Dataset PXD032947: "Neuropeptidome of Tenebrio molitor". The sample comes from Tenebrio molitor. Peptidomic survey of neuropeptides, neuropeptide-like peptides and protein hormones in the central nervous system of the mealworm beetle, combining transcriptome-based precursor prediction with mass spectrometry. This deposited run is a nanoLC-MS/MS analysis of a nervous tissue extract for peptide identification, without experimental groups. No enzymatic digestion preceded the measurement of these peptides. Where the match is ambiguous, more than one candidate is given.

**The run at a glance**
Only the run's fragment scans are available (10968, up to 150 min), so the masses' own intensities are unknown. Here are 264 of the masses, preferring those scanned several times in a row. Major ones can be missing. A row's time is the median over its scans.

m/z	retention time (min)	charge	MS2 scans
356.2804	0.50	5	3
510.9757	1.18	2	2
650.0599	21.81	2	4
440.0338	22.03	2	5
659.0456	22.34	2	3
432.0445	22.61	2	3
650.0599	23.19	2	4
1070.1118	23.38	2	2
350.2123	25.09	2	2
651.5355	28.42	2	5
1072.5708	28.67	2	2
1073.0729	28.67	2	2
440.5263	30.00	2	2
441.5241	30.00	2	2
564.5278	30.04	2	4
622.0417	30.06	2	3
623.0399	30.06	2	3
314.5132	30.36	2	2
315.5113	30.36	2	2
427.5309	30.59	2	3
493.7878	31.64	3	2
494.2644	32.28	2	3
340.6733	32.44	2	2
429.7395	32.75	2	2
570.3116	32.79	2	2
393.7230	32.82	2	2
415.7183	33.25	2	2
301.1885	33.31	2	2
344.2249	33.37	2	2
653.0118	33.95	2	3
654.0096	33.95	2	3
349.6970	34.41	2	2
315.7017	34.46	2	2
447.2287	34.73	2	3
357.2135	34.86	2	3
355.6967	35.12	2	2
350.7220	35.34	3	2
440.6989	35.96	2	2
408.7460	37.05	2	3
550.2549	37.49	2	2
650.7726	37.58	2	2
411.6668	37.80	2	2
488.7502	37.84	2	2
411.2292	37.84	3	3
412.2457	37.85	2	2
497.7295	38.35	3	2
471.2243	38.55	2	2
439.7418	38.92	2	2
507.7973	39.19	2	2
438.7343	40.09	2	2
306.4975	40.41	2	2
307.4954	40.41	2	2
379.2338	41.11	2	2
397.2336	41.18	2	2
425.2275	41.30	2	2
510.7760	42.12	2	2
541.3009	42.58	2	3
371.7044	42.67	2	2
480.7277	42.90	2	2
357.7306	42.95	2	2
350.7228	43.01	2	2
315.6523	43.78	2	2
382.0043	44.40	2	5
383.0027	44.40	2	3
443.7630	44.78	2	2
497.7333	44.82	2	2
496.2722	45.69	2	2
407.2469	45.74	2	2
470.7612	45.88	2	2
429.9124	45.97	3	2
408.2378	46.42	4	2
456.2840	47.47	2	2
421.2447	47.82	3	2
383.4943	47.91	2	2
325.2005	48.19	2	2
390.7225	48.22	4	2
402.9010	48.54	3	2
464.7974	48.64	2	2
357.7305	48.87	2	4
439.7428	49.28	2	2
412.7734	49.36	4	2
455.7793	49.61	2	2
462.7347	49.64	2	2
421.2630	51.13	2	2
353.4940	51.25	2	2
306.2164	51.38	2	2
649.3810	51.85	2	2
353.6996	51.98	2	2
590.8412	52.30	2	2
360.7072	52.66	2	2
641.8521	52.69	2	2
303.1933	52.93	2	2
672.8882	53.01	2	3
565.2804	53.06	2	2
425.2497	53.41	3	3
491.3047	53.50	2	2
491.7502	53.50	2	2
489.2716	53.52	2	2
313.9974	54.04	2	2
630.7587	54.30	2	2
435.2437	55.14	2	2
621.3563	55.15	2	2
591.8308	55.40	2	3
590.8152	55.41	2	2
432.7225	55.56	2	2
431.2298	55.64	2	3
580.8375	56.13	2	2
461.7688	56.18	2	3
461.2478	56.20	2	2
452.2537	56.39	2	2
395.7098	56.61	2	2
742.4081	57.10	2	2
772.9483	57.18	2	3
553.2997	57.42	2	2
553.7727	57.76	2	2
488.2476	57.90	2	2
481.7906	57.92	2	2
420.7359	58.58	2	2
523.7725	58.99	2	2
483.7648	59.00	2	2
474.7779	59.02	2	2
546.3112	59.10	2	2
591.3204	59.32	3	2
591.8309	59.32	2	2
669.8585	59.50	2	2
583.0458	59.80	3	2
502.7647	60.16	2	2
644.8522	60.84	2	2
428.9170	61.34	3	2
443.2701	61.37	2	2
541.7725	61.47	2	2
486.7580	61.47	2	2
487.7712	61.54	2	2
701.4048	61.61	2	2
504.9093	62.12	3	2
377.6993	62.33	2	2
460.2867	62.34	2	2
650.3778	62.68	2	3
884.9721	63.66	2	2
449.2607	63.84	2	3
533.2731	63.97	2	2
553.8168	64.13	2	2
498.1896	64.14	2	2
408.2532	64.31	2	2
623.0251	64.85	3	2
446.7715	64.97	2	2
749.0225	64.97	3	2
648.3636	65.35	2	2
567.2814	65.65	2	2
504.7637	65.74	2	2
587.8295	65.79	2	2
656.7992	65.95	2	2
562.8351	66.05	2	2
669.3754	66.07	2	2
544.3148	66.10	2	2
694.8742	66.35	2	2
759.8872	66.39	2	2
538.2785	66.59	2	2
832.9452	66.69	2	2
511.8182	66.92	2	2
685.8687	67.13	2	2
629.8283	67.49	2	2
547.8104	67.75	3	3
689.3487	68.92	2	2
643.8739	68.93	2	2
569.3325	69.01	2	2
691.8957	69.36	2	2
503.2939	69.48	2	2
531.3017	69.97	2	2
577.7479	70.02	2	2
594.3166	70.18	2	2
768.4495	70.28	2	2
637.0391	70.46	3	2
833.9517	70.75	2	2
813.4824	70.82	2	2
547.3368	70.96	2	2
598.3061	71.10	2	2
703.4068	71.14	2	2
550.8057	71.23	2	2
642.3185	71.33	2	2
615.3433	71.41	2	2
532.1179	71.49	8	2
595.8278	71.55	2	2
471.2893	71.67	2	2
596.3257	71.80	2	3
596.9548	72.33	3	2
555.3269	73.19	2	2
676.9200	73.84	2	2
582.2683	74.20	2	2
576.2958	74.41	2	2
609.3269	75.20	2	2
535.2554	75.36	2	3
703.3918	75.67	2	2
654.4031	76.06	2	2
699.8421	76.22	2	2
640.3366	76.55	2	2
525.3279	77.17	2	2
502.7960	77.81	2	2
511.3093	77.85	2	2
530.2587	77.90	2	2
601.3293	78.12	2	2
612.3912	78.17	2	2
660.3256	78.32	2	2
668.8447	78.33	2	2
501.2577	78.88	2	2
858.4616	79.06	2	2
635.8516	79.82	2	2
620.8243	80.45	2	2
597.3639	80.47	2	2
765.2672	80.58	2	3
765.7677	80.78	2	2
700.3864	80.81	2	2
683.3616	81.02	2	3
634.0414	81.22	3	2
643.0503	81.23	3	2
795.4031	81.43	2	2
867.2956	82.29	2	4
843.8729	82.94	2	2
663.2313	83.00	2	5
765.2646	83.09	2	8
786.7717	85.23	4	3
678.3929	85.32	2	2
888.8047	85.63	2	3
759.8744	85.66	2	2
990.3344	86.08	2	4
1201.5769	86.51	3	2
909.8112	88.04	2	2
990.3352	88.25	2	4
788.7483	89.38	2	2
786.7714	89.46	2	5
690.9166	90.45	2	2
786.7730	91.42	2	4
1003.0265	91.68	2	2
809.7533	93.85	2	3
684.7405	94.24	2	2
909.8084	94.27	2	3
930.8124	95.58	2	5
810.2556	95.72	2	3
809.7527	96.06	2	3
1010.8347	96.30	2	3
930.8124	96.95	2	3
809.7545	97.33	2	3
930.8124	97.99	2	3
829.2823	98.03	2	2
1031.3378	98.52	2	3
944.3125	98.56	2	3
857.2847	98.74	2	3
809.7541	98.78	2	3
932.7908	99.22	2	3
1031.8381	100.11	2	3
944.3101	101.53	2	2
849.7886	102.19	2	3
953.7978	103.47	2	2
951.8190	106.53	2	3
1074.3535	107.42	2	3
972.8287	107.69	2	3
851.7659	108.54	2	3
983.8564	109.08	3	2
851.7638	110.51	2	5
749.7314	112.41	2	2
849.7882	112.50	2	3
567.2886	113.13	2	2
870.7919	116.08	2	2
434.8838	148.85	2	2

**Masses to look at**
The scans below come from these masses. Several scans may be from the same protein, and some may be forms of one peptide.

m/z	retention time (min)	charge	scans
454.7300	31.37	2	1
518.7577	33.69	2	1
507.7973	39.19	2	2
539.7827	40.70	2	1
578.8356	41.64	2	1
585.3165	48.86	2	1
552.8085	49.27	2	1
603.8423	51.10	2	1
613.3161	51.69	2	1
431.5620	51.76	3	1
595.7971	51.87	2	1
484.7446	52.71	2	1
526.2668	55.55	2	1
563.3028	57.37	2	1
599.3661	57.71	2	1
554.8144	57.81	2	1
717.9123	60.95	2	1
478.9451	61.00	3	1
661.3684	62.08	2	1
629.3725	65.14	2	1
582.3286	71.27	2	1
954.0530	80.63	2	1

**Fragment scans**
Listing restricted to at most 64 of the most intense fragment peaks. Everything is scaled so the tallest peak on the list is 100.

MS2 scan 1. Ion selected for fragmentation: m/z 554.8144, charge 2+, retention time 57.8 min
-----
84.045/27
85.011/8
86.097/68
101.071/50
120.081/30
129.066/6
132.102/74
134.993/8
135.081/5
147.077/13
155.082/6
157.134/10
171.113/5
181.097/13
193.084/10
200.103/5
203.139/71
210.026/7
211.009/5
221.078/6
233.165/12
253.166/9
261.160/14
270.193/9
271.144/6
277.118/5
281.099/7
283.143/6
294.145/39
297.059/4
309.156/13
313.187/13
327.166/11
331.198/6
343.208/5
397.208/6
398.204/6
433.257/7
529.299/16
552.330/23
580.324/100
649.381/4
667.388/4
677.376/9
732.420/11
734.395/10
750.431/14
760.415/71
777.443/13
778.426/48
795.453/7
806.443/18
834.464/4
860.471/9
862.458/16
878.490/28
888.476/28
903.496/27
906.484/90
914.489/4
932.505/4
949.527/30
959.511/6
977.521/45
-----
Sequences that fit: {"IRYFPTQAL": 0.70, "LRYFPTQAL": 0.25}
Protein: Uncharacterized protein (GEV33_013914, A0A8J6H6Z1)
Identified fragments for the first candidate:
* 132.102 = y1
* 203.139 = y2
* 331.198 = y3
* 529.299 = y5
* 270.193 = b2
* 433.257 = b3
* 580.324 = b4
* 677.376 = b5
* 778.426 = b6
* 906.484 = b7
* 977.521 = b8
* 313.187 = y3-H2O
* 253.166 = b2-NH3
* 760.415 = b6-H2O
* 888.476 = b7-H2O
* 959.511 = b8-H2O
* 552.330 = a4
* 649.381 = a5
* 750.431 = a6
* 878.490 = a7
* 949.527 = a8
* 200.103 = internal QA
* 309.156 = internal PTQ-H2O
* 327.166 = internal PTQ
* 398.204 = internal PTQA
* 84.045 = imm. Q-NH3
* 86.097 = imm. L/I
* 101.071 = imm. Q
* 120.081 = imm. F

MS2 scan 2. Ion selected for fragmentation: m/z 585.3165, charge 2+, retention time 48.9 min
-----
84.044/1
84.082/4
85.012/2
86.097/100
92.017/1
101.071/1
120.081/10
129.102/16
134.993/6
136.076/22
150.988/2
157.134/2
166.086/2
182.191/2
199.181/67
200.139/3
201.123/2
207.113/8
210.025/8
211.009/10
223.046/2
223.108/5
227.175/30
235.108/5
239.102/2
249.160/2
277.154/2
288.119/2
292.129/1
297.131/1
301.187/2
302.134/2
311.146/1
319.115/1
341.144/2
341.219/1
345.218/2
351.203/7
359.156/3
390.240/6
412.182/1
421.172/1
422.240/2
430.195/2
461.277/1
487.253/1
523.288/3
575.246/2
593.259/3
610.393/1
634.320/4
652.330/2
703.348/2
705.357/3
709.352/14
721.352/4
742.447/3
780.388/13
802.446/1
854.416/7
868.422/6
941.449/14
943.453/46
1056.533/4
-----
Sequences that fit: {"IIYAGETAKFG": 0.99}
Protein: Probable enoyl-CoA hydratase, mitochondrial (GEV33_011823, A0A8J6HAW5)
Identified fragments:
* 223.108 = y2
* 351.203 = y3
* 422.240 = y4
* 523.288 = y5
* 652.330 = y6
* 709.352 = y7
* 780.388 = y8
* 943.453 = y9
* 1056.533 = y10
* 227.175 = b2
* 390.240 = b3
* 461.277 = b4
* 634.320 = y6-H2O
* 199.181 = a2
* 200.139 = internal AK
* 207.113 = internal YA-CO
* 235.108 = internal YA
* 249.160 = internal IY-CO
* 277.154 = internal IY
* 288.119 = internal GET
* 292.129 = internal YAG
* 301.187 = internal TAK
* 302.134 = internal ETA
* 359.156 = internal AGET
* 421.172 = internal YAGE
* 84.044 = imm. E-H2O
* 84.082 = imm. K-NH3
* 86.097 = imm. L/I
* 120.081 = imm. F
* 136.076 = imm. Y

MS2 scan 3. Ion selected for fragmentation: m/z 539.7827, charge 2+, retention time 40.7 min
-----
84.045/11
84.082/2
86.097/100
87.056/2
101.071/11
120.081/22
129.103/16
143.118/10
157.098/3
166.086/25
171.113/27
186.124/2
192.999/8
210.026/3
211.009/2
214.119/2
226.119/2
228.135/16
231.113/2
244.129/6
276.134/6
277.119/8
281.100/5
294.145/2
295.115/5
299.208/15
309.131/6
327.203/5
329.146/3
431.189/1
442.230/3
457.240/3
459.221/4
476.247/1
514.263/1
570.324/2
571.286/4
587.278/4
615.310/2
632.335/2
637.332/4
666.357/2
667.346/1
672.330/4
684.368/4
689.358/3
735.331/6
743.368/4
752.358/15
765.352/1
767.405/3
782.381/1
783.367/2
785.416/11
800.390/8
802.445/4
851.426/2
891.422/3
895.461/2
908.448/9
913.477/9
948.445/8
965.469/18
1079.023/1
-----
Sequences that fit: {"LGGVDKNTQF": 0.99}
Protein: Uncharacterized protein (GEV33_013914, A0A8J6H6Z1)
Identified fragments:
* 166.086 = y1
* 294.145 = y2
* 637.332 = y5
* 752.358 = y6
* 851.426 = y7
* 908.448 = y8
* 965.469 = y9
* 171.113 = b2
* 228.135 = b3
* 327.203 = b4
* 442.230 = b5
* 570.324 = b6
* 684.368 = b7
* 785.416 = b8
* 913.477 = b9
* 457.240 = b9(2+)
* 276.134 = y2-H2O
* 277.119 = y2-NH3
* 735.331 = y6-NH3
* 891.422 = y8-NH3
* 948.445 = y9-NH3
* 666.357 = b7-H2O
* 667.346 = b7-NH3
* 767.405 = b8-H2O
* 895.461 = b9-H2O
* 143.118 = a2
* 299.208 = a4
* 129.103 = internal GV-CO
* 157.098 = internal GV
* 214.119 = internal GGV
* 244.129 = internal DK
* 329.146 = internal GGVD
* 459.221 = internal DKNT
* 84.045 = imm. Q-NH3
* 84.082 = imm. K-NH3
* 86.097 = imm. L/I
* 87.056 = imm. N
* 101.071 = imm. Q
* 120.081 = imm. F

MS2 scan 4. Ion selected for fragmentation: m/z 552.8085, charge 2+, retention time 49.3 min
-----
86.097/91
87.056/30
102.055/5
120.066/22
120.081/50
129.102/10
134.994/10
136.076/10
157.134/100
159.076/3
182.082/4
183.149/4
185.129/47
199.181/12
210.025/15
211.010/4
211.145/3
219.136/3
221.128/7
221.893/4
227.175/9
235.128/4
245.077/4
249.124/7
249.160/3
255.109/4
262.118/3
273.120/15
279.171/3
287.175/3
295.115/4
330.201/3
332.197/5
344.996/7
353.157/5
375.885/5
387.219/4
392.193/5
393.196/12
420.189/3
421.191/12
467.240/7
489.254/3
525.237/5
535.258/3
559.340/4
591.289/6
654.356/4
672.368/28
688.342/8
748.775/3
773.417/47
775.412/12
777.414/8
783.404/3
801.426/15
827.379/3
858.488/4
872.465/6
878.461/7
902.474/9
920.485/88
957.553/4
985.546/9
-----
Sequences that fit: {"AIFTGREPIT": 0.99}
Protein: BTB domain-containing protein (GEV33_003649, A0A8J6LHE4)
Identified fragments:
* 120.066 = y1
* 330.201 = y3
* 672.368 = y6
* 773.417 = y7
* 920.485 = y8
* 185.129 = b2
* 332.197 = b3
* 775.412 = b7
* 872.465 = b8
* 985.546 = b9
* 102.055 = y1-H2O
* 654.356 = y6-H2O
* 902.474 = y8-H2O
* 157.134 = a2
* 957.553 = a9
* 159.076 = internal TG
* 183.149 = internal PI-CO
* 211.145 = internal PI
* 221.128 = internal FT-CO
* 249.124 = internal FT
* 86.097 = imm. L/I
* 120.081 = imm. F

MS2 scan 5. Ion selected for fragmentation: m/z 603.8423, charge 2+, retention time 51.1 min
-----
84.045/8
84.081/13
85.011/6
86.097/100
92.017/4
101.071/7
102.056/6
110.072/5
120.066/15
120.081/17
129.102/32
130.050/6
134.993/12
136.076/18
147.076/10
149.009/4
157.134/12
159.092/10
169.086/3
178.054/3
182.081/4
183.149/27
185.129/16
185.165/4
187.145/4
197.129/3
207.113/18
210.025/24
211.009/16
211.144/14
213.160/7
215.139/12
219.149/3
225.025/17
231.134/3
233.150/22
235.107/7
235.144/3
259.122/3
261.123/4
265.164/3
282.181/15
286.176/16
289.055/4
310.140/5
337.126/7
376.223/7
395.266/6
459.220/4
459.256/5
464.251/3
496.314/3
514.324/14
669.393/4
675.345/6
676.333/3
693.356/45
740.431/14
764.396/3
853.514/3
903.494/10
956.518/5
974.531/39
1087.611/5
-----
Sequences that fit: {"SFKTTQPIALT": 0.98}
Protein: Uncharacterized protein (GEV33_004641, A0A8J6HP12)
Identified fragments:
* 120.066 = y1
* 233.150 = y2
* 514.324 = y5
* 235.107 = b2
* 464.251 = b4
* 693.356 = b6
* 903.494 = b8
* 974.531 = b9
* 1087.611 = b10
* 102.056 = y1-H2O
* 215.139 = y2-H2O
* 286.176 = y3-H2O
* 496.314 = y5-H2O
* 675.345 = b6-H2O
* 676.333 = b6-NH3
* 956.518 = b9-H2O
* 207.113 = a2
* 157.134 = internal IA-CO
* 183.149 = internal PI-CO
* 185.129 = internal IA
* 211.144 = internal PI
* 282.181 = internal PIA
* 395.266 = internal PIAL
* 459.256 = internal KTTQ
* 84.045 = imm. Q-NH3
* 84.081 = imm. K-NH3
* 86.097 = imm. L/I
* 101.071 = imm. Q
* 120.081 = imm. F

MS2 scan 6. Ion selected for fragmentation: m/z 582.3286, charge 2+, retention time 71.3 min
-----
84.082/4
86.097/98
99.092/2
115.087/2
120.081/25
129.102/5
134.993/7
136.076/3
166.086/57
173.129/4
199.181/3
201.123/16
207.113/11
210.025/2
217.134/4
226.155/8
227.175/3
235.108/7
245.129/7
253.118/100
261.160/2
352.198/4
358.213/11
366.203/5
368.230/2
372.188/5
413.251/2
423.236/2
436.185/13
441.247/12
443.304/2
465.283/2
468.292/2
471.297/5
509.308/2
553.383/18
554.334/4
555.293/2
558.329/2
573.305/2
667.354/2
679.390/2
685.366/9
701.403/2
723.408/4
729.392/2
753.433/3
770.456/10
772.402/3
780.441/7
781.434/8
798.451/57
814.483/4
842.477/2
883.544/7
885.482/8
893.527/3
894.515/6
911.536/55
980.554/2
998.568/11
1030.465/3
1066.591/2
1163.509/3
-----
Sequences that fit: {"PKNTPFLISF": 0.70, "PKNTPFLLSF": 0.25}
Protein: Uncharacterized protein (GEV33_013914, A0A8J6H6Z1)
Identified fragments for the first candidate:
* 166.086 = y1
* 253.118 = y2
* 366.203 = y3
* 723.408 = y6
* 1066.591 = y9
* 226.155 = b2
* 441.247 = b4
* 685.366 = b6
* 798.451 = b7
* 911.536 = b8
* 998.568 = b9
* 235.108 = y2-H2O
* 423.236 = b4-H2O
* 667.354 = b6-H2O
* 780.441 = b7-H2O
* 893.527 = b8-H2O
* 894.515 = b8-NH3
* 980.554 = b9-H2O
* 413.251 = a4
* 770.456 = a7
* 883.544 = a8
* 173.129 = internal IS-CO
* 199.181 = internal LI-CO
* 201.123 = internal IS
* 217.134 = internal PF-CO
* 227.175 = internal LI
* 245.129 = internal PF
* 261.160 = internal FL
* 358.213 = internal PFL
* 471.297 = internal PFLI
* 558.329 = internal PFLIS
* 84.082 = imm. K-NH3
* 86.097 = imm. L/I
* 120.081 = imm. F

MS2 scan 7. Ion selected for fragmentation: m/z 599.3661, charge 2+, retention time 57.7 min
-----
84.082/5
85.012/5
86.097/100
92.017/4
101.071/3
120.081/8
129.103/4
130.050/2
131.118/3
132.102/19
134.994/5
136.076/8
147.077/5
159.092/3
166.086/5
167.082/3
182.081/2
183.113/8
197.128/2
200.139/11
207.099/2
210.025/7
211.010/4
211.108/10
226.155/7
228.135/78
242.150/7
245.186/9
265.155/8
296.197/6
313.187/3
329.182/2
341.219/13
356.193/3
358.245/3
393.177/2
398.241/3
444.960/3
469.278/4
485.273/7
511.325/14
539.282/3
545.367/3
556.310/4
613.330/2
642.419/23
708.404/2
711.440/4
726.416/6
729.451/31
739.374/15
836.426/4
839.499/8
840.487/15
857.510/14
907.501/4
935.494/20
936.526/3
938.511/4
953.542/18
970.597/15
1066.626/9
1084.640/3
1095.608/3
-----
Sequences that fit: {"LNIQSPKTALL": 0.99}
Protein: Uncharacterized protein (GEV33_004641, A0A8J6HP12)
Identified fragments:
* 132.102 = y1
* 245.186 = y2
* 545.367 = y5
* 642.419 = y6
* 729.451 = y7
* 857.510 = y8
* 970.597 = y9
* 1084.640 = y10
* 228.135 = b2
* 341.219 = b3
* 469.278 = b4
* 556.310 = b5
* 953.542 = b9
* 1066.626 = b10
* 711.440 = y7-H2O
* 839.499 = y8-H2O
* 840.487 = y8-NH3
* 211.108 = b2-NH3
* 539.282 = b5-NH3
* 200.139 = a2
* 226.155 = internal PK
* 242.150 = internal IQ
* 313.187 = internal SPK
* 329.182 = internal IQS
* 356.193 = internal NIQ
* 398.241 = internal PKTA
* 511.325 = internal PKTAL
* 84.082 = imm. K-NH3
* 86.097 = imm. L/I
* 101.071 = imm. Q

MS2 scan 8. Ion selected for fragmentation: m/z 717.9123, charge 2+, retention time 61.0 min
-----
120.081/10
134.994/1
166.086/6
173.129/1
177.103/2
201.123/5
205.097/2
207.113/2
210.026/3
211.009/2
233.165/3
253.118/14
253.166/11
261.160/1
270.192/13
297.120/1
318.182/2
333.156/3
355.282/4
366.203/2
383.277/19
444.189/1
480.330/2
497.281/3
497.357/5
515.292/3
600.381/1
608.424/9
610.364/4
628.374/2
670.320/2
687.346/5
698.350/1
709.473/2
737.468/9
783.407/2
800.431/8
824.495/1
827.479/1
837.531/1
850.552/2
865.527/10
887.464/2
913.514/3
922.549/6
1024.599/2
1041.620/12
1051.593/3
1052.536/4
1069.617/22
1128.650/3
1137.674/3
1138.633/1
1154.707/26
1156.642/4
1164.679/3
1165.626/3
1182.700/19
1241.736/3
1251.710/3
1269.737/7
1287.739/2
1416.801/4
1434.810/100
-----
Sequences that fit: {"IRIPKEQGFISF": 0.99}
Protein: Uncharacterized protein (GEV33_013914, A0A8J6H6Z1)
Identified fragments:
* 166.086 = y1
* 253.118 = y2
* 366.203 = y3
* 698.350 = y6
* 1052.536 = y9
* 1165.626 = y10
* 270.192 = b2
* 383.277 = b3
* 480.330 = b4
* 608.424 = b5
* 737.468 = b6
* 865.527 = b7
* 922.549 = b8
* 1069.617 = b9
* 1182.700 = b10
* 1269.737 = b11
* 253.166 = b2-NH3
* 355.282 = a3
* 709.473 = a6
* 837.531 = a7
* 1041.620 = a9
* 1154.707 = a10
* 1241.736 = a11
* 1434.810 = prec
* 173.129 = internal IS-CO
* 177.103 = internal GF-CO
* 201.123 = internal IS
* 205.097 = internal GF
* 233.165 = internal FI-CO
* 261.160 = internal FI
* 318.182 = internal GFI
* 333.156 = internal QGF
* 687.346 = internal PKEQGF
* 120.081 = imm. F

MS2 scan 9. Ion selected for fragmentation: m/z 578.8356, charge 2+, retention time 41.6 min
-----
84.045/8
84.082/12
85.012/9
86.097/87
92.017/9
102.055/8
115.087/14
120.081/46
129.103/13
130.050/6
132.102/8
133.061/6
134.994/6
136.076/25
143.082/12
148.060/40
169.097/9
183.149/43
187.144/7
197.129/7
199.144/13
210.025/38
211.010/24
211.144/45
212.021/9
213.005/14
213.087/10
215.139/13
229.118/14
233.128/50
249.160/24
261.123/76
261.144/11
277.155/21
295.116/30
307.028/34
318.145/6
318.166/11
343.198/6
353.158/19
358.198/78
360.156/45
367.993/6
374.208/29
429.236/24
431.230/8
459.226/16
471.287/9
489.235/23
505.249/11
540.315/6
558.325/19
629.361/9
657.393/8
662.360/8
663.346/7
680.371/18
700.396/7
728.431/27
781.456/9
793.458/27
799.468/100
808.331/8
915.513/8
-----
Sequences that fit: {"AAVSKTAVAPIE": 0.99}
Protein: Uncharacterized protein (GEV33_013914, A0A8J6H6Z1)
Identified fragments:
* 148.060 = y1
* 261.144 = y2
* 358.198 = y3
* 429.236 = y4
* 915.513 = y9
* 143.082 = b2
* 558.325 = b6
* 629.361 = b7
* 728.431 = b8
* 799.468 = b9
* 130.050 = y1-H2O
* 540.315 = b6-H2O
* 781.456 = b9-H2O
* 115.087 = a2
* 343.198 = internal TAVA
* 84.045 = imm. E-H2O
* 84.082 = imm. K-NH3
* 86.097 = imm. L/I
* 102.055 = imm. E

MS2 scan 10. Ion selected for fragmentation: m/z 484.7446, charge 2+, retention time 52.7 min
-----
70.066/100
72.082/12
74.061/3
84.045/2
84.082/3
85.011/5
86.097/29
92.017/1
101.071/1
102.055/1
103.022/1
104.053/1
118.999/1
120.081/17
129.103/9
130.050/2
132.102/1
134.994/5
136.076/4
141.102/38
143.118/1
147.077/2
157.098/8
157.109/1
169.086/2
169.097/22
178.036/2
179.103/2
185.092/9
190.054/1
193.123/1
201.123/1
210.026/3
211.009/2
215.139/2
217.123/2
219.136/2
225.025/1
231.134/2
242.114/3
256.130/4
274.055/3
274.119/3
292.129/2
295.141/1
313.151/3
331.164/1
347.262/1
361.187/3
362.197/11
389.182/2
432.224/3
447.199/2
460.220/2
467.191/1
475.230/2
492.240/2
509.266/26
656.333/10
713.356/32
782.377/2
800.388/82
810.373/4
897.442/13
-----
Sequences that fit: {"APSGFFGMR-(amid)": 0.99}
Protein: Tachykinin-related peptide (GEV33_013098, A0A8J6L8A0)
Identified fragments:
* 362.197 = y3
* 509.266 = y4
* 656.333 = y5
* 713.356 = y6
* 800.388 = y7
* 897.442 = y8
* 169.097 = b2
* 256.130 = b3
* 313.151 = b4
* 460.220 = b5
* 157.109 = y1-NH3
* 492.240 = y4-NH3
* 782.377 = y7-H2O
* 295.141 = b4-H2O
* 141.102 = a2
* 432.224 = a5
* 157.098 = internal PS-CO
* 185.092 = internal PS
* 242.114 = internal PSG
* 274.119 = internal SGF-H2O
* 292.129 = internal SGF
* 389.182 = internal PSGF
* 70.066 = imm. P
* 104.053 = imm. M
* 120.081 = imm. F

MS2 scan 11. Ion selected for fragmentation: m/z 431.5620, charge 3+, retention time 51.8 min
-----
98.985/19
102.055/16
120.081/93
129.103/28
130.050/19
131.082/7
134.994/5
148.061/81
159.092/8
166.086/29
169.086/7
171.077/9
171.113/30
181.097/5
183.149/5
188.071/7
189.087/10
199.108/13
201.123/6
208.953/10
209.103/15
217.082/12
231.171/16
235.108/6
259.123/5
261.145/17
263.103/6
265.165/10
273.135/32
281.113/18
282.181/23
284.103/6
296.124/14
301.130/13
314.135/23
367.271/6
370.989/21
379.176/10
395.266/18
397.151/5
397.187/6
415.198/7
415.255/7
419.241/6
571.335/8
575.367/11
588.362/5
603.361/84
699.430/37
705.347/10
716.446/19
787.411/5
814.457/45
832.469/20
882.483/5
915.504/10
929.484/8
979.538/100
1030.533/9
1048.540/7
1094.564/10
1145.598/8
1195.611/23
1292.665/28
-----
Sequences that fit: {"PTDPVRFAKDF": 0.99}
Protein: Uncharacterized protein (GEV33_013914, A0A8J6H6Z1)
Identified fragments:
* 166.086 = y1
* 281.113 = y2
* 882.483 = y7
* 979.538 = y8
* 1094.564 = y9
* 1195.611 = y10
* 199.108 = b2
* 314.135 = b3
* 263.103 = y2-H2O
* 181.097 = b2-H2O
* 296.124 = b3-H2O
* 171.113 = a2
* 1292.665 = prec
* 571.335 = internal PVRFA
* 699.430 = internal PVRFAK
* 120.081 = imm. F

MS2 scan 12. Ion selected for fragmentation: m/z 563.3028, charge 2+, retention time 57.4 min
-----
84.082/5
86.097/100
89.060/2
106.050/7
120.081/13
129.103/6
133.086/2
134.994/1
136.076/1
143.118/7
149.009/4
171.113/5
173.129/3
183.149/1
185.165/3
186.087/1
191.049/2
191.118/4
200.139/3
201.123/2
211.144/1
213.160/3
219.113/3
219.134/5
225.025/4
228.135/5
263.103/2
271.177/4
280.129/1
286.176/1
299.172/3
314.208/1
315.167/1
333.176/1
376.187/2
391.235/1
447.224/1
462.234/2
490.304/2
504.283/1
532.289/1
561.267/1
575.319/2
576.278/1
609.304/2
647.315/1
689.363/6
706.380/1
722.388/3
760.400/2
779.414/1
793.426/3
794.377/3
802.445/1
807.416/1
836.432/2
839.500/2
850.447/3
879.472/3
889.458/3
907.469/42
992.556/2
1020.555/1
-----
Sequences that fit: {"FAKDFLAGGIS": 0.99}
Protein: Uncharacterized protein (GEV33_013914, A0A8J6H6Z1)
Identified fragments:
* 106.050 = y1
* 219.134 = y2
* 333.176 = y4
* 219.113 = b2
* 462.234 = b4
* 609.304 = b5
* 722.388 = b6
* 793.426 = b7
* 850.447 = b8
* 907.469 = b9
* 1020.555 = b10
* 201.123 = y2-H2O
* 315.167 = y4-H2O
* 889.458 = b9-H2O
* 191.118 = a2
* 879.472 = a9
* 992.556 = a10
* 143.118 = internal GI-CO
* 171.113 = internal GI
* 186.087 = internal AGG
* 200.139 = internal AK
* 228.135 = internal GGI
* 263.103 = internal DF
* 299.172 = internal LAGG
* 376.187 = internal DFL
* 447.224 = internal DFLA
* 504.283 = internal KDFL
* 84.082 = imm. K-NH3
* 86.097 = imm. L/I
* 120.081 = imm. F

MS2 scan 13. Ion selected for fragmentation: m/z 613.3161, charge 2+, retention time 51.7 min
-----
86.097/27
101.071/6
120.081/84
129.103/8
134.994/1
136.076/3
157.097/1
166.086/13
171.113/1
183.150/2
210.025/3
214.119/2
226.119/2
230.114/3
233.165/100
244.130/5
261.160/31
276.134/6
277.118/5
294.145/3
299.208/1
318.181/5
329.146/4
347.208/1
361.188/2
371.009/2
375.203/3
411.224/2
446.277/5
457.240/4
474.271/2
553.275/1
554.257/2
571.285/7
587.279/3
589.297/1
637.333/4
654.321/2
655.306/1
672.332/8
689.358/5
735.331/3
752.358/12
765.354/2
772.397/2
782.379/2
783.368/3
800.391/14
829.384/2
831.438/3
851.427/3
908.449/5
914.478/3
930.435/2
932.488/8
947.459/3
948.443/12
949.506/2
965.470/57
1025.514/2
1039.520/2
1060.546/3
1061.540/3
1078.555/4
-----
Against scan 3, this peptide measures about 147.07 Da heavier. Recurring here: scan 3's y1, y2, y5, y6, y7, y8 and y9. Moved by the same mass: scan 3's b2 to 318.181 (b3 here), b3 to 375.203 (b4 here), b4 to 474.271 (b5 here), b5 to 589.297 (b6 here), b7 to 831.438 (b8 here).
Sequences that fit: {"FLGGVDKNTQF": 0.99}
Protein: Uncharacterized protein (GEV33_013914, A0A8J6H6Z1)
Identified fragments:
* 166.086 = y1
* 294.145 = y2
* 637.333 = y5
* 752.358 = y6
* 851.427 = y7
* 908.449 = y8
* 965.470 = y9
* 1078.555 = y10
* 261.160 = b2
* 318.181 = b3
* 375.203 = b4
* 474.271 = b5
* 589.297 = b6
* 831.438 = b8
* 932.488 = b9
* 1060.546 = b10
* 276.134 = y2-H2O
* 277.118 = y2-NH3
* 735.331 = y6-NH3
* 947.459 = y9-H2O
* 948.443 = y9-NH3
* 571.285 = b6-H2O
* 914.478 = b9-H2O
* 233.165 = a2
* 347.208 = a4
* 446.277 = a5
* 129.103 = internal GV-CO
* 157.097 = internal GV
* 171.113 = internal LG
* 214.119 = internal GGV
* 230.114 = internal TQ
* 244.130 = internal DK
* 329.146 = internal GGVD
* 457.240 = internal VDKN
* 86.097 = imm. L/I
* 101.071 = imm. Q
* 120.081 = imm. F
* 1061.540 = b10 13C

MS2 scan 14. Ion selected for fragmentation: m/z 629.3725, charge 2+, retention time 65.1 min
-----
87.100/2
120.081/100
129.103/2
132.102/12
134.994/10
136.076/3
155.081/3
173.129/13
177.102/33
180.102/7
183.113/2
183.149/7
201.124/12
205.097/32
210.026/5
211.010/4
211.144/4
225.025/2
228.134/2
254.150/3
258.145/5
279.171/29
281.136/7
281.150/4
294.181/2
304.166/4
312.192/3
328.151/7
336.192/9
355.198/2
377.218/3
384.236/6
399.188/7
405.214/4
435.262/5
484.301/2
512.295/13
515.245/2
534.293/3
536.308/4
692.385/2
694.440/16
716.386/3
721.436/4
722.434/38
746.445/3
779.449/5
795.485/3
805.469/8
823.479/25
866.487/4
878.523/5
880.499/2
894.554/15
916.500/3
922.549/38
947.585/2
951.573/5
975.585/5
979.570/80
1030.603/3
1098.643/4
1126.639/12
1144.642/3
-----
Sequences that fit: {"INRQPITVGFL": 0.99}
Protein: ZU5 domain-containing protein (GEV33_005791, A0A8J6HDV2)
Identified fragments:
* 132.102 = y1
* 279.171 = y2
* 336.192 = y3
* 435.262 = y4
* 536.308 = y5
* 746.445 = y7
* 1030.603 = y9
* 1144.642 = y10
* 228.134 = b2
* 384.236 = b3
* 512.295 = b4
* 722.434 = b6
* 823.479 = b7
* 922.549 = b8
* 979.570 = b9
* 1126.639 = b10
* 805.469 = b7-H2O
* 484.301 = a4
* 694.440 = a6
* 795.485 = a7
* 894.554 = a8
* 951.573 = a9
* 1098.643 = a10
* 173.129 = internal TV-CO
* 177.102 = internal GF-CO
* 183.113 = internal TV-H2O
* 183.149 = internal PI-CO
* 201.124 = internal TV
* 205.097 = internal GF
* 211.144 = internal PI
* 258.145 = internal TVG
* 294.181 = internal PIT-H2O
* 304.166 = internal VGF
* 312.192 = internal PIT
* 405.214 = internal TVGF
* 120.081 = imm. F

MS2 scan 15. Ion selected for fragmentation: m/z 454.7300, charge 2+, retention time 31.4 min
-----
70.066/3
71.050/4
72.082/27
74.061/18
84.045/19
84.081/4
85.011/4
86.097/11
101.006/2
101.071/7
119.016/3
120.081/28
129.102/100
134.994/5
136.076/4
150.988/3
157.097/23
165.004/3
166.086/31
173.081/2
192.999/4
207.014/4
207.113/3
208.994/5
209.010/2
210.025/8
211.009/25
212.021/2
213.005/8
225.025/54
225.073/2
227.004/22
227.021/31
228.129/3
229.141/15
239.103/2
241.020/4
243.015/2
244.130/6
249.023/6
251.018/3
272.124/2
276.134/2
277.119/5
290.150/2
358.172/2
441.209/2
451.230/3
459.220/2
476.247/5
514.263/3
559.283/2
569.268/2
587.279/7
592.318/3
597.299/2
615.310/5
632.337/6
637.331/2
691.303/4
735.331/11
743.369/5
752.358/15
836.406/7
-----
Compared with scan 3, this peptide measures about 170.11 Da lighter. Recurring here: scan 3's y1, y5 and y6. Shifted by that mass: scan 3's b4 to 157.097 (b2 here), b5 to 272.124 (b3 here), b7 to 514.263 (b5 here), b8 to 615.310 (b6 here), b9 to 743.369 (b7 here).
Sequences that fit: {"GVDKNTQF": 0.99}
Protein: Uncharacterized protein (GEV33_013914, A0A8J6H6Z1)
Identified fragments:
* 166.086 = y1
* 637.331 = y5
* 752.358 = y6
* 157.097 = b2
* 272.124 = b3
* 514.263 = b5
* 615.310 = b6
* 743.369 = b7
* 276.134 = y2-H2O
* 277.119 = y2-NH3
* 735.331 = y6-NH3
* 597.299 = b6-H2O
* 129.102 = a2
* 244.130 = a3
* 358.172 = internal DKN
* 459.220 = internal DKNT
* 72.082 = imm. V
* 74.061 = imm. T
* 84.045 = imm. Q-NH3
* 84.081 = imm. K-NH3
* 101.071 = imm. Q
* 120.081 = imm. F

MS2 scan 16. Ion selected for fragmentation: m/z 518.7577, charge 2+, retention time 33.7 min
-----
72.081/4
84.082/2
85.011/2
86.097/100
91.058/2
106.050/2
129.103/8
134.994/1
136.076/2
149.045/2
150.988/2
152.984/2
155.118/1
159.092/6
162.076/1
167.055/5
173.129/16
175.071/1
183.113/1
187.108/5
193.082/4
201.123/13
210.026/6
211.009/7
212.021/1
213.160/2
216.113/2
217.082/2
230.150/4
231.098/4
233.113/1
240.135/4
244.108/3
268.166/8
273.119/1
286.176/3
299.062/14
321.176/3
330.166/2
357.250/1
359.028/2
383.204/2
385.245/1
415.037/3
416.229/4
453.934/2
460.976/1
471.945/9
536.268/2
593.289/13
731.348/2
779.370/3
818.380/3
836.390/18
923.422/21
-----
Sequences that fit: {"ISGWGNTKSS": 0.99}
Protein: Trypsin (P00761, Sus scrofa), a common contaminant
Identified fragments:
* 106.050 = y1
* 193.082 = y2
* 321.176 = y3
* 536.268 = y5
* 593.289 = y6
* 779.370 = y7
* 836.390 = y8
* 923.422 = y9
* 201.123 = b2
* 175.071 = y2-H2O
* 818.380 = y8-H2O
* 183.113 = b2-H2O
* 240.135 = b3-H2O
* 173.129 = a2
* 230.150 = a3
* 216.113 = internal GW-CO
* 244.108 = internal GW
* 273.119 = internal GNT
* 84.082 = imm. K-NH3
* 86.097 = imm. L/I
* 159.092 = imm. W

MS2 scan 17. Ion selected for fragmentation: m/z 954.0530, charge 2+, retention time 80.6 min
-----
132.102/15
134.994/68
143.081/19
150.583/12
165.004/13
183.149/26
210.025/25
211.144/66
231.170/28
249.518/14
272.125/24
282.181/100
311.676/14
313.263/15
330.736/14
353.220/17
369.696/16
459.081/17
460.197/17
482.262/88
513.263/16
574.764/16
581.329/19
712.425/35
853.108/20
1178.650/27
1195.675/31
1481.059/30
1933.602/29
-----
Sequences that fit: unknown

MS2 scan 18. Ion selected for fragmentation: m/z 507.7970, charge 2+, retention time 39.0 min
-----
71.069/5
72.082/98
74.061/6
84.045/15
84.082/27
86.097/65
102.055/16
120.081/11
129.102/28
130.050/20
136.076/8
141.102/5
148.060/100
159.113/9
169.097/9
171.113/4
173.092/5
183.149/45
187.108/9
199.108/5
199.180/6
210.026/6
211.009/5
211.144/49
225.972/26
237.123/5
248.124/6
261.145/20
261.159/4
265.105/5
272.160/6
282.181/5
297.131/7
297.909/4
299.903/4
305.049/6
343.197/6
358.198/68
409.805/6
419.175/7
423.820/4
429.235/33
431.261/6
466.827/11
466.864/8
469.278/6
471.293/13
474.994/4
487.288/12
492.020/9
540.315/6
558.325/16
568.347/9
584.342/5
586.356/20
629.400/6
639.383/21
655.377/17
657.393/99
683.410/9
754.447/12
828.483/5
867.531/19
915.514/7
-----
Compared with scan 9, this peptide measures about 142.08 Da lighter. Recurring here: that scan's y1, y2, y3, y4 and y9. Shifted by that mass: scan 9's b7 to 487.288 (b5 here), b8 to 586.356 (b6 here), b9 to 657.393 (b7 here).
Sequences that fit: {"VSKTAVAPIE": 0.99}
Protein: Uncharacterized protein (GEV33_013914, A0A8J6H6Z1)
Identified fragments:
* 148.060 = y1
* 261.145 = y2
* 358.198 = y3
* 429.235 = y4
* 828.483 = y8
* 915.514 = y9
* 187.108 = b2
* 487.288 = b5
* 586.356 = b6
* 657.393 = b7
* 754.447 = b8
* 867.531 = b9
* 130.050 = y1-H2O
* 169.097 = b2-H2O
* 469.278 = b5-H2O
* 568.347 = b6-H2O
* 639.383 = b7-H2O
* 159.113 = a2
* 629.400 = a7
* 171.113 = internal AV
* 173.092 = internal TA
* 183.149 = internal PI-CO
* 211.144 = internal PI
* 272.160 = internal TAV
* 282.181 = internal API
* 343.197 = internal TAVA
* 72.082 = imm. V
* 74.061 = imm. T
* 84.045 = imm. E-H2O
* 84.082 = imm. K-NH3
* 86.097 = imm. L/I
* 102.055 = imm. E

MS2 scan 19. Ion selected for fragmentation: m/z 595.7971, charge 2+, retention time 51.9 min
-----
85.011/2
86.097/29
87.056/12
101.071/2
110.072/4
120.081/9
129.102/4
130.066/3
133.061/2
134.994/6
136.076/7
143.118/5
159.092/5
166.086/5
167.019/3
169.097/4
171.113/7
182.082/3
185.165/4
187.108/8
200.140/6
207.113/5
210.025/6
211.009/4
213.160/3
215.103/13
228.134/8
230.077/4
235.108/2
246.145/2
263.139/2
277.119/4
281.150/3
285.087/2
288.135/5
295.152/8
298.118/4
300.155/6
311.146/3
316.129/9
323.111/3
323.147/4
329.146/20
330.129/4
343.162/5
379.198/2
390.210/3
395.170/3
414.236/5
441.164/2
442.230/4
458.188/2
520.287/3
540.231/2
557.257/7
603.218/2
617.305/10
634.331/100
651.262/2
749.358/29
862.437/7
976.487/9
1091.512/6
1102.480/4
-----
Sequences that fit: {"VDNLDPFTRN": 0.99}
Protein: Uncharacterized protein (GEV33_004641, A0A8J6HP12)
Identified fragments:
* 133.061 = y1
* 390.210 = y3
* 634.331 = y5
* 749.358 = y6
* 862.437 = y7
* 976.487 = y8
* 1091.512 = y9
* 215.103 = b2
* 329.146 = b3
* 442.230 = b4
* 557.257 = b5
* 617.305 = y5-NH3
* 540.231 = b5-NH3
* 187.108 = a2
* 414.236 = a4
* 200.140 = internal NL-CO
* 228.134 = internal NL
* 230.077 = internal DN
* 343.162 = internal DNL
* 458.188 = internal DNLD
* 86.097 = imm. L/I
* 87.056 = imm. N
* 120.081 = imm. F

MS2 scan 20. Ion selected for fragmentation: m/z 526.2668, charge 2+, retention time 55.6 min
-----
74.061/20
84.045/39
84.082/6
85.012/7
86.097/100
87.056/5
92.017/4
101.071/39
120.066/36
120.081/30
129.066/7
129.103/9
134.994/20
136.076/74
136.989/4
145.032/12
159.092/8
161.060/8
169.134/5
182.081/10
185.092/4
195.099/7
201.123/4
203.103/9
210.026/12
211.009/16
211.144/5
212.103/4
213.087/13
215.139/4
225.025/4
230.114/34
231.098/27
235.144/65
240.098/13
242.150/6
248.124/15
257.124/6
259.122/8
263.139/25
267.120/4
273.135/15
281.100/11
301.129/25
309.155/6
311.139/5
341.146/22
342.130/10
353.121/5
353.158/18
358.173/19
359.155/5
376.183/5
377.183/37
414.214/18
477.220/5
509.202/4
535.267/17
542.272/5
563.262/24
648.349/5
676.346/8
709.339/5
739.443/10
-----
Sequences that fit: {"YVNWIQQT": 0.98}
Protein: Trypsin (P00761, Sus scrofa), a common contaminant
Identified fragments:
* 120.066 = y1
* 248.124 = y2
* 376.183 = y3
* 263.139 = b2
* 377.183 = b3
* 563.262 = b4
* 676.346 = b5
* 230.114 = y2-H2O
* 231.098 = y2-NH3
* 358.173 = y3-H2O
* 359.155 = y3-NH3
* 235.144 = a2
* 535.267 = a4
* 648.349 = a5
* 242.150 = internal IQ
* 257.124 = internal QQ
* 273.135 = internal NW-CO
* 301.129 = internal NW
* 414.214 = internal NWI
* 542.272 = internal NWIQ
* 74.061 = imm. T
* 84.045 = imm. Q-NH3
* 86.097 = imm. L/I
* 87.056 = imm. N
* 101.071 = imm. Q
* 136.076 = imm. Y
* 159.092 = imm. W

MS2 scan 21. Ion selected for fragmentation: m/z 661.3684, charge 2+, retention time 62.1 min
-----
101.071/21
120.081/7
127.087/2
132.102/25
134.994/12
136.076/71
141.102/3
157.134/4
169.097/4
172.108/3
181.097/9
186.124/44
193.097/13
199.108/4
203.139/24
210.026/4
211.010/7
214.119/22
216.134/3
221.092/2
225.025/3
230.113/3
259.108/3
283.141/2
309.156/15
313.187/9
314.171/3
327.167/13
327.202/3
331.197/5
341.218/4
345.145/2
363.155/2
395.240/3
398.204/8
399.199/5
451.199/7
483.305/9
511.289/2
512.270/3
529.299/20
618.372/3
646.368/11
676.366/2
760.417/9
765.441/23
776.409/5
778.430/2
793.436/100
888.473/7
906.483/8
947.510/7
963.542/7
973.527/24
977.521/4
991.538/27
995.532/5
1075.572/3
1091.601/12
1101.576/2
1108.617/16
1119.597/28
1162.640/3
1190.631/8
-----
Sequences that fit: {"NVIRYFPTQAL": 0.70, "NVLRYFPTQAL": 0.25}
Protein: Uncharacterized protein (GEV33_013914, A0A8J6H6Z1)
Identified fragments for the first candidate:
* 132.102 = y1
* 203.139 = y2
* 331.197 = y3
* 529.299 = y5
* 676.366 = y6
* 995.532 = y8
* 1108.617 = y9
* 214.119 = b2
* 327.202 = b3
* 483.305 = b4
* 646.368 = b5
* 793.436 = b6
* 991.538 = b8
* 1119.597 = b9
* 1190.631 = b10
* 313.187 = y3-H2O
* 314.171 = y3-NH3
* 511.289 = y5-H2O
* 512.270 = y5-NH3
* 977.521 = y8-H2O
* 776.409 = b6-NH3
* 973.527 = b8-H2O
* 1101.576 = b9-H2O
* 186.124 = a2
* 618.372 = a5
* 765.441 = a6
* 963.542 = a8
* 1091.601 = a9
* 1162.640 = a10
* 181.097 = internal PT-H2O
* 199.108 = internal PT
* 230.113 = internal TQ
* 309.156 = internal PTQ-H2O
* 327.167 = internal PTQ
* 398.204 = internal PTQA
* 101.071 = imm. Q
* 120.081 = imm. F
* 136.076 = imm. Y

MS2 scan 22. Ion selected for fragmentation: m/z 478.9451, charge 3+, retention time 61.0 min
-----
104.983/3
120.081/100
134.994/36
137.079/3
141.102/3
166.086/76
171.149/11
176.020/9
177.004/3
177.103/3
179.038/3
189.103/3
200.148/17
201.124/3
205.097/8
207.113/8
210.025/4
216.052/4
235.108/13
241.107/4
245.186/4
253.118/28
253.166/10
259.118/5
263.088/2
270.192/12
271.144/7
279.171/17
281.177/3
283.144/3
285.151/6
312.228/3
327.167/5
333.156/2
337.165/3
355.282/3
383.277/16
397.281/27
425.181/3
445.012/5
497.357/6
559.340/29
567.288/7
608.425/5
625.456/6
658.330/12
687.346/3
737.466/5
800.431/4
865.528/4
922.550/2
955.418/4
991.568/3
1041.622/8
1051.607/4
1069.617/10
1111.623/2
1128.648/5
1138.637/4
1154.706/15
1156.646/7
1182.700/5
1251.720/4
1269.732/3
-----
The same neutral mass as scan 8, at another charge and at about the same time. Recurring here: that scan's b6, b7, b8, b9, b10, b11, y1 and y2.
Sequences that fit: {"IRIPKEQGFISF": 0.99}
Protein: Uncharacterized protein (GEV33_013914, A0A8J6H6Z1)
Identified fragments:
* 166.086 = y1
* 253.118 = y2
* 270.192 = b2
* 383.277 = b3
* 608.425 = b5
* 737.466 = b6
* 865.528 = b7
* 922.550 = b8
* 1069.617 = b9
* 1182.700 = b10
* 1269.732 = b11
* 235.108 = y2-H2O
* 253.166 = b2-NH3
* 1051.607 = b9-H2O
* 1251.720 = b11-H2O
* 355.282 = a3
* 1041.622 = a9
* 1154.706 = a10
* 177.103 = internal GF-CO
* 201.124 = internal IS
* 205.097 = internal GF
* 333.156 = internal QGF
* 687.346 = internal PKEQGF
* 120.081 = imm. F

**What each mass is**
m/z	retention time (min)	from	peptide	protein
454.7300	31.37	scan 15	GVDKNTQF	Uncharacterized protein (A0A8J6H6Z1)
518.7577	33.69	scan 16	ISGWGNTKSS	Trypsin (P00761) of Sus scrofa, a contaminant
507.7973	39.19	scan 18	VSKTAVAPIE	Uncharacterized protein (A0A8J6H6Z1)
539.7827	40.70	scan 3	LGGVDKNTQF	Uncharacterized protein (A0A8J6H6Z1)
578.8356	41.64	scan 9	AAVSKTAVAPIE	Uncharacterized protein (A0A8J6H6Z1)
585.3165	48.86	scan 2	IIYAGETAKFG	Probable enoyl-CoA hydratase, mitochondrial (A0A8J6HAW5)
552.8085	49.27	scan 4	AIFTGREPIT	BTB domain-containing protein (A0A8J6LHE4)
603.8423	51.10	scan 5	SFKTTQPIALT	Uncharacterized protein (A0A8J6HP12)
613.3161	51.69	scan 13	FLGGVDKNTQF	Uncharacterized protein (A0A8J6H6Z1)
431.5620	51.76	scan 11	PTDPVRFAKDF	Uncharacterized protein (A0A8J6H6Z1)
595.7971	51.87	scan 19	VDNLDPFTRN	Uncharacterized protein (A0A8J6HP12)
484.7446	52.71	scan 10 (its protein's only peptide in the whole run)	APSGFFGMR-(amid)	Tachykinin-related peptide (A0A8J6L8A0) (rests on one peptide)
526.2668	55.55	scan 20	YVNWIQQT	Trypsin (P00761) of Sus scrofa, a contaminant
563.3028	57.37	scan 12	FAKDFLAGGIS	Uncharacterized protein (A0A8J6H6Z1)
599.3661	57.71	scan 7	LNIQSPKTALL	Uncharacterized protein (A0A8J6HP12)
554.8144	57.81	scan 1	IRYFPTQAL (I or L uncertain)	Uncharacterized protein (A0A8J6H6Z1)
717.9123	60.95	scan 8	IRIPKEQGFISF	Uncharacterized protein (A0A8J6H6Z1)
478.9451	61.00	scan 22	IRIPKEQGFISF	Uncharacterized protein (A0A8J6H6Z1)
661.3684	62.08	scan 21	NVIRYFPTQAL (I or L uncertain)	Uncharacterized protein (A0A8J6H6Z1)
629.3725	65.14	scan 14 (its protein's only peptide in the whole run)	INRQPITVGFL	ZU5 domain-containing protein (A0A8J6HDV2) (rests on one peptide)
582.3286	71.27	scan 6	PKNTPFLISF (I or L uncertain)	Uncharacterized protein (A0A8J6H6Z1)
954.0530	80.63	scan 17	no label	-

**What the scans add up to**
- Scans 1, 3, 6, 8, 9, 11, 12, 13, 15, 18, 21 and 22: 11 peptides of Uncharacterized protein (GEV33_013914, A0A8J6H6Z1). These scans cover residues 178-206, 235-246, 253-263, 275-285 and 381-390 of its 706 residues.
- Scans 5, 7 and 19: 3 peptides of Uncharacterized protein (GEV33_004641, A0A8J6HP12). These scans cover residues 116-126, 823-833 and 877-886 of its 1544 residues.
- Scans 16 and 20: 2 peptides of Trypsin (P00761, Sus scrofa), a common contaminant. These scans cover residues 126-135 and 220-227 of its 231 residues.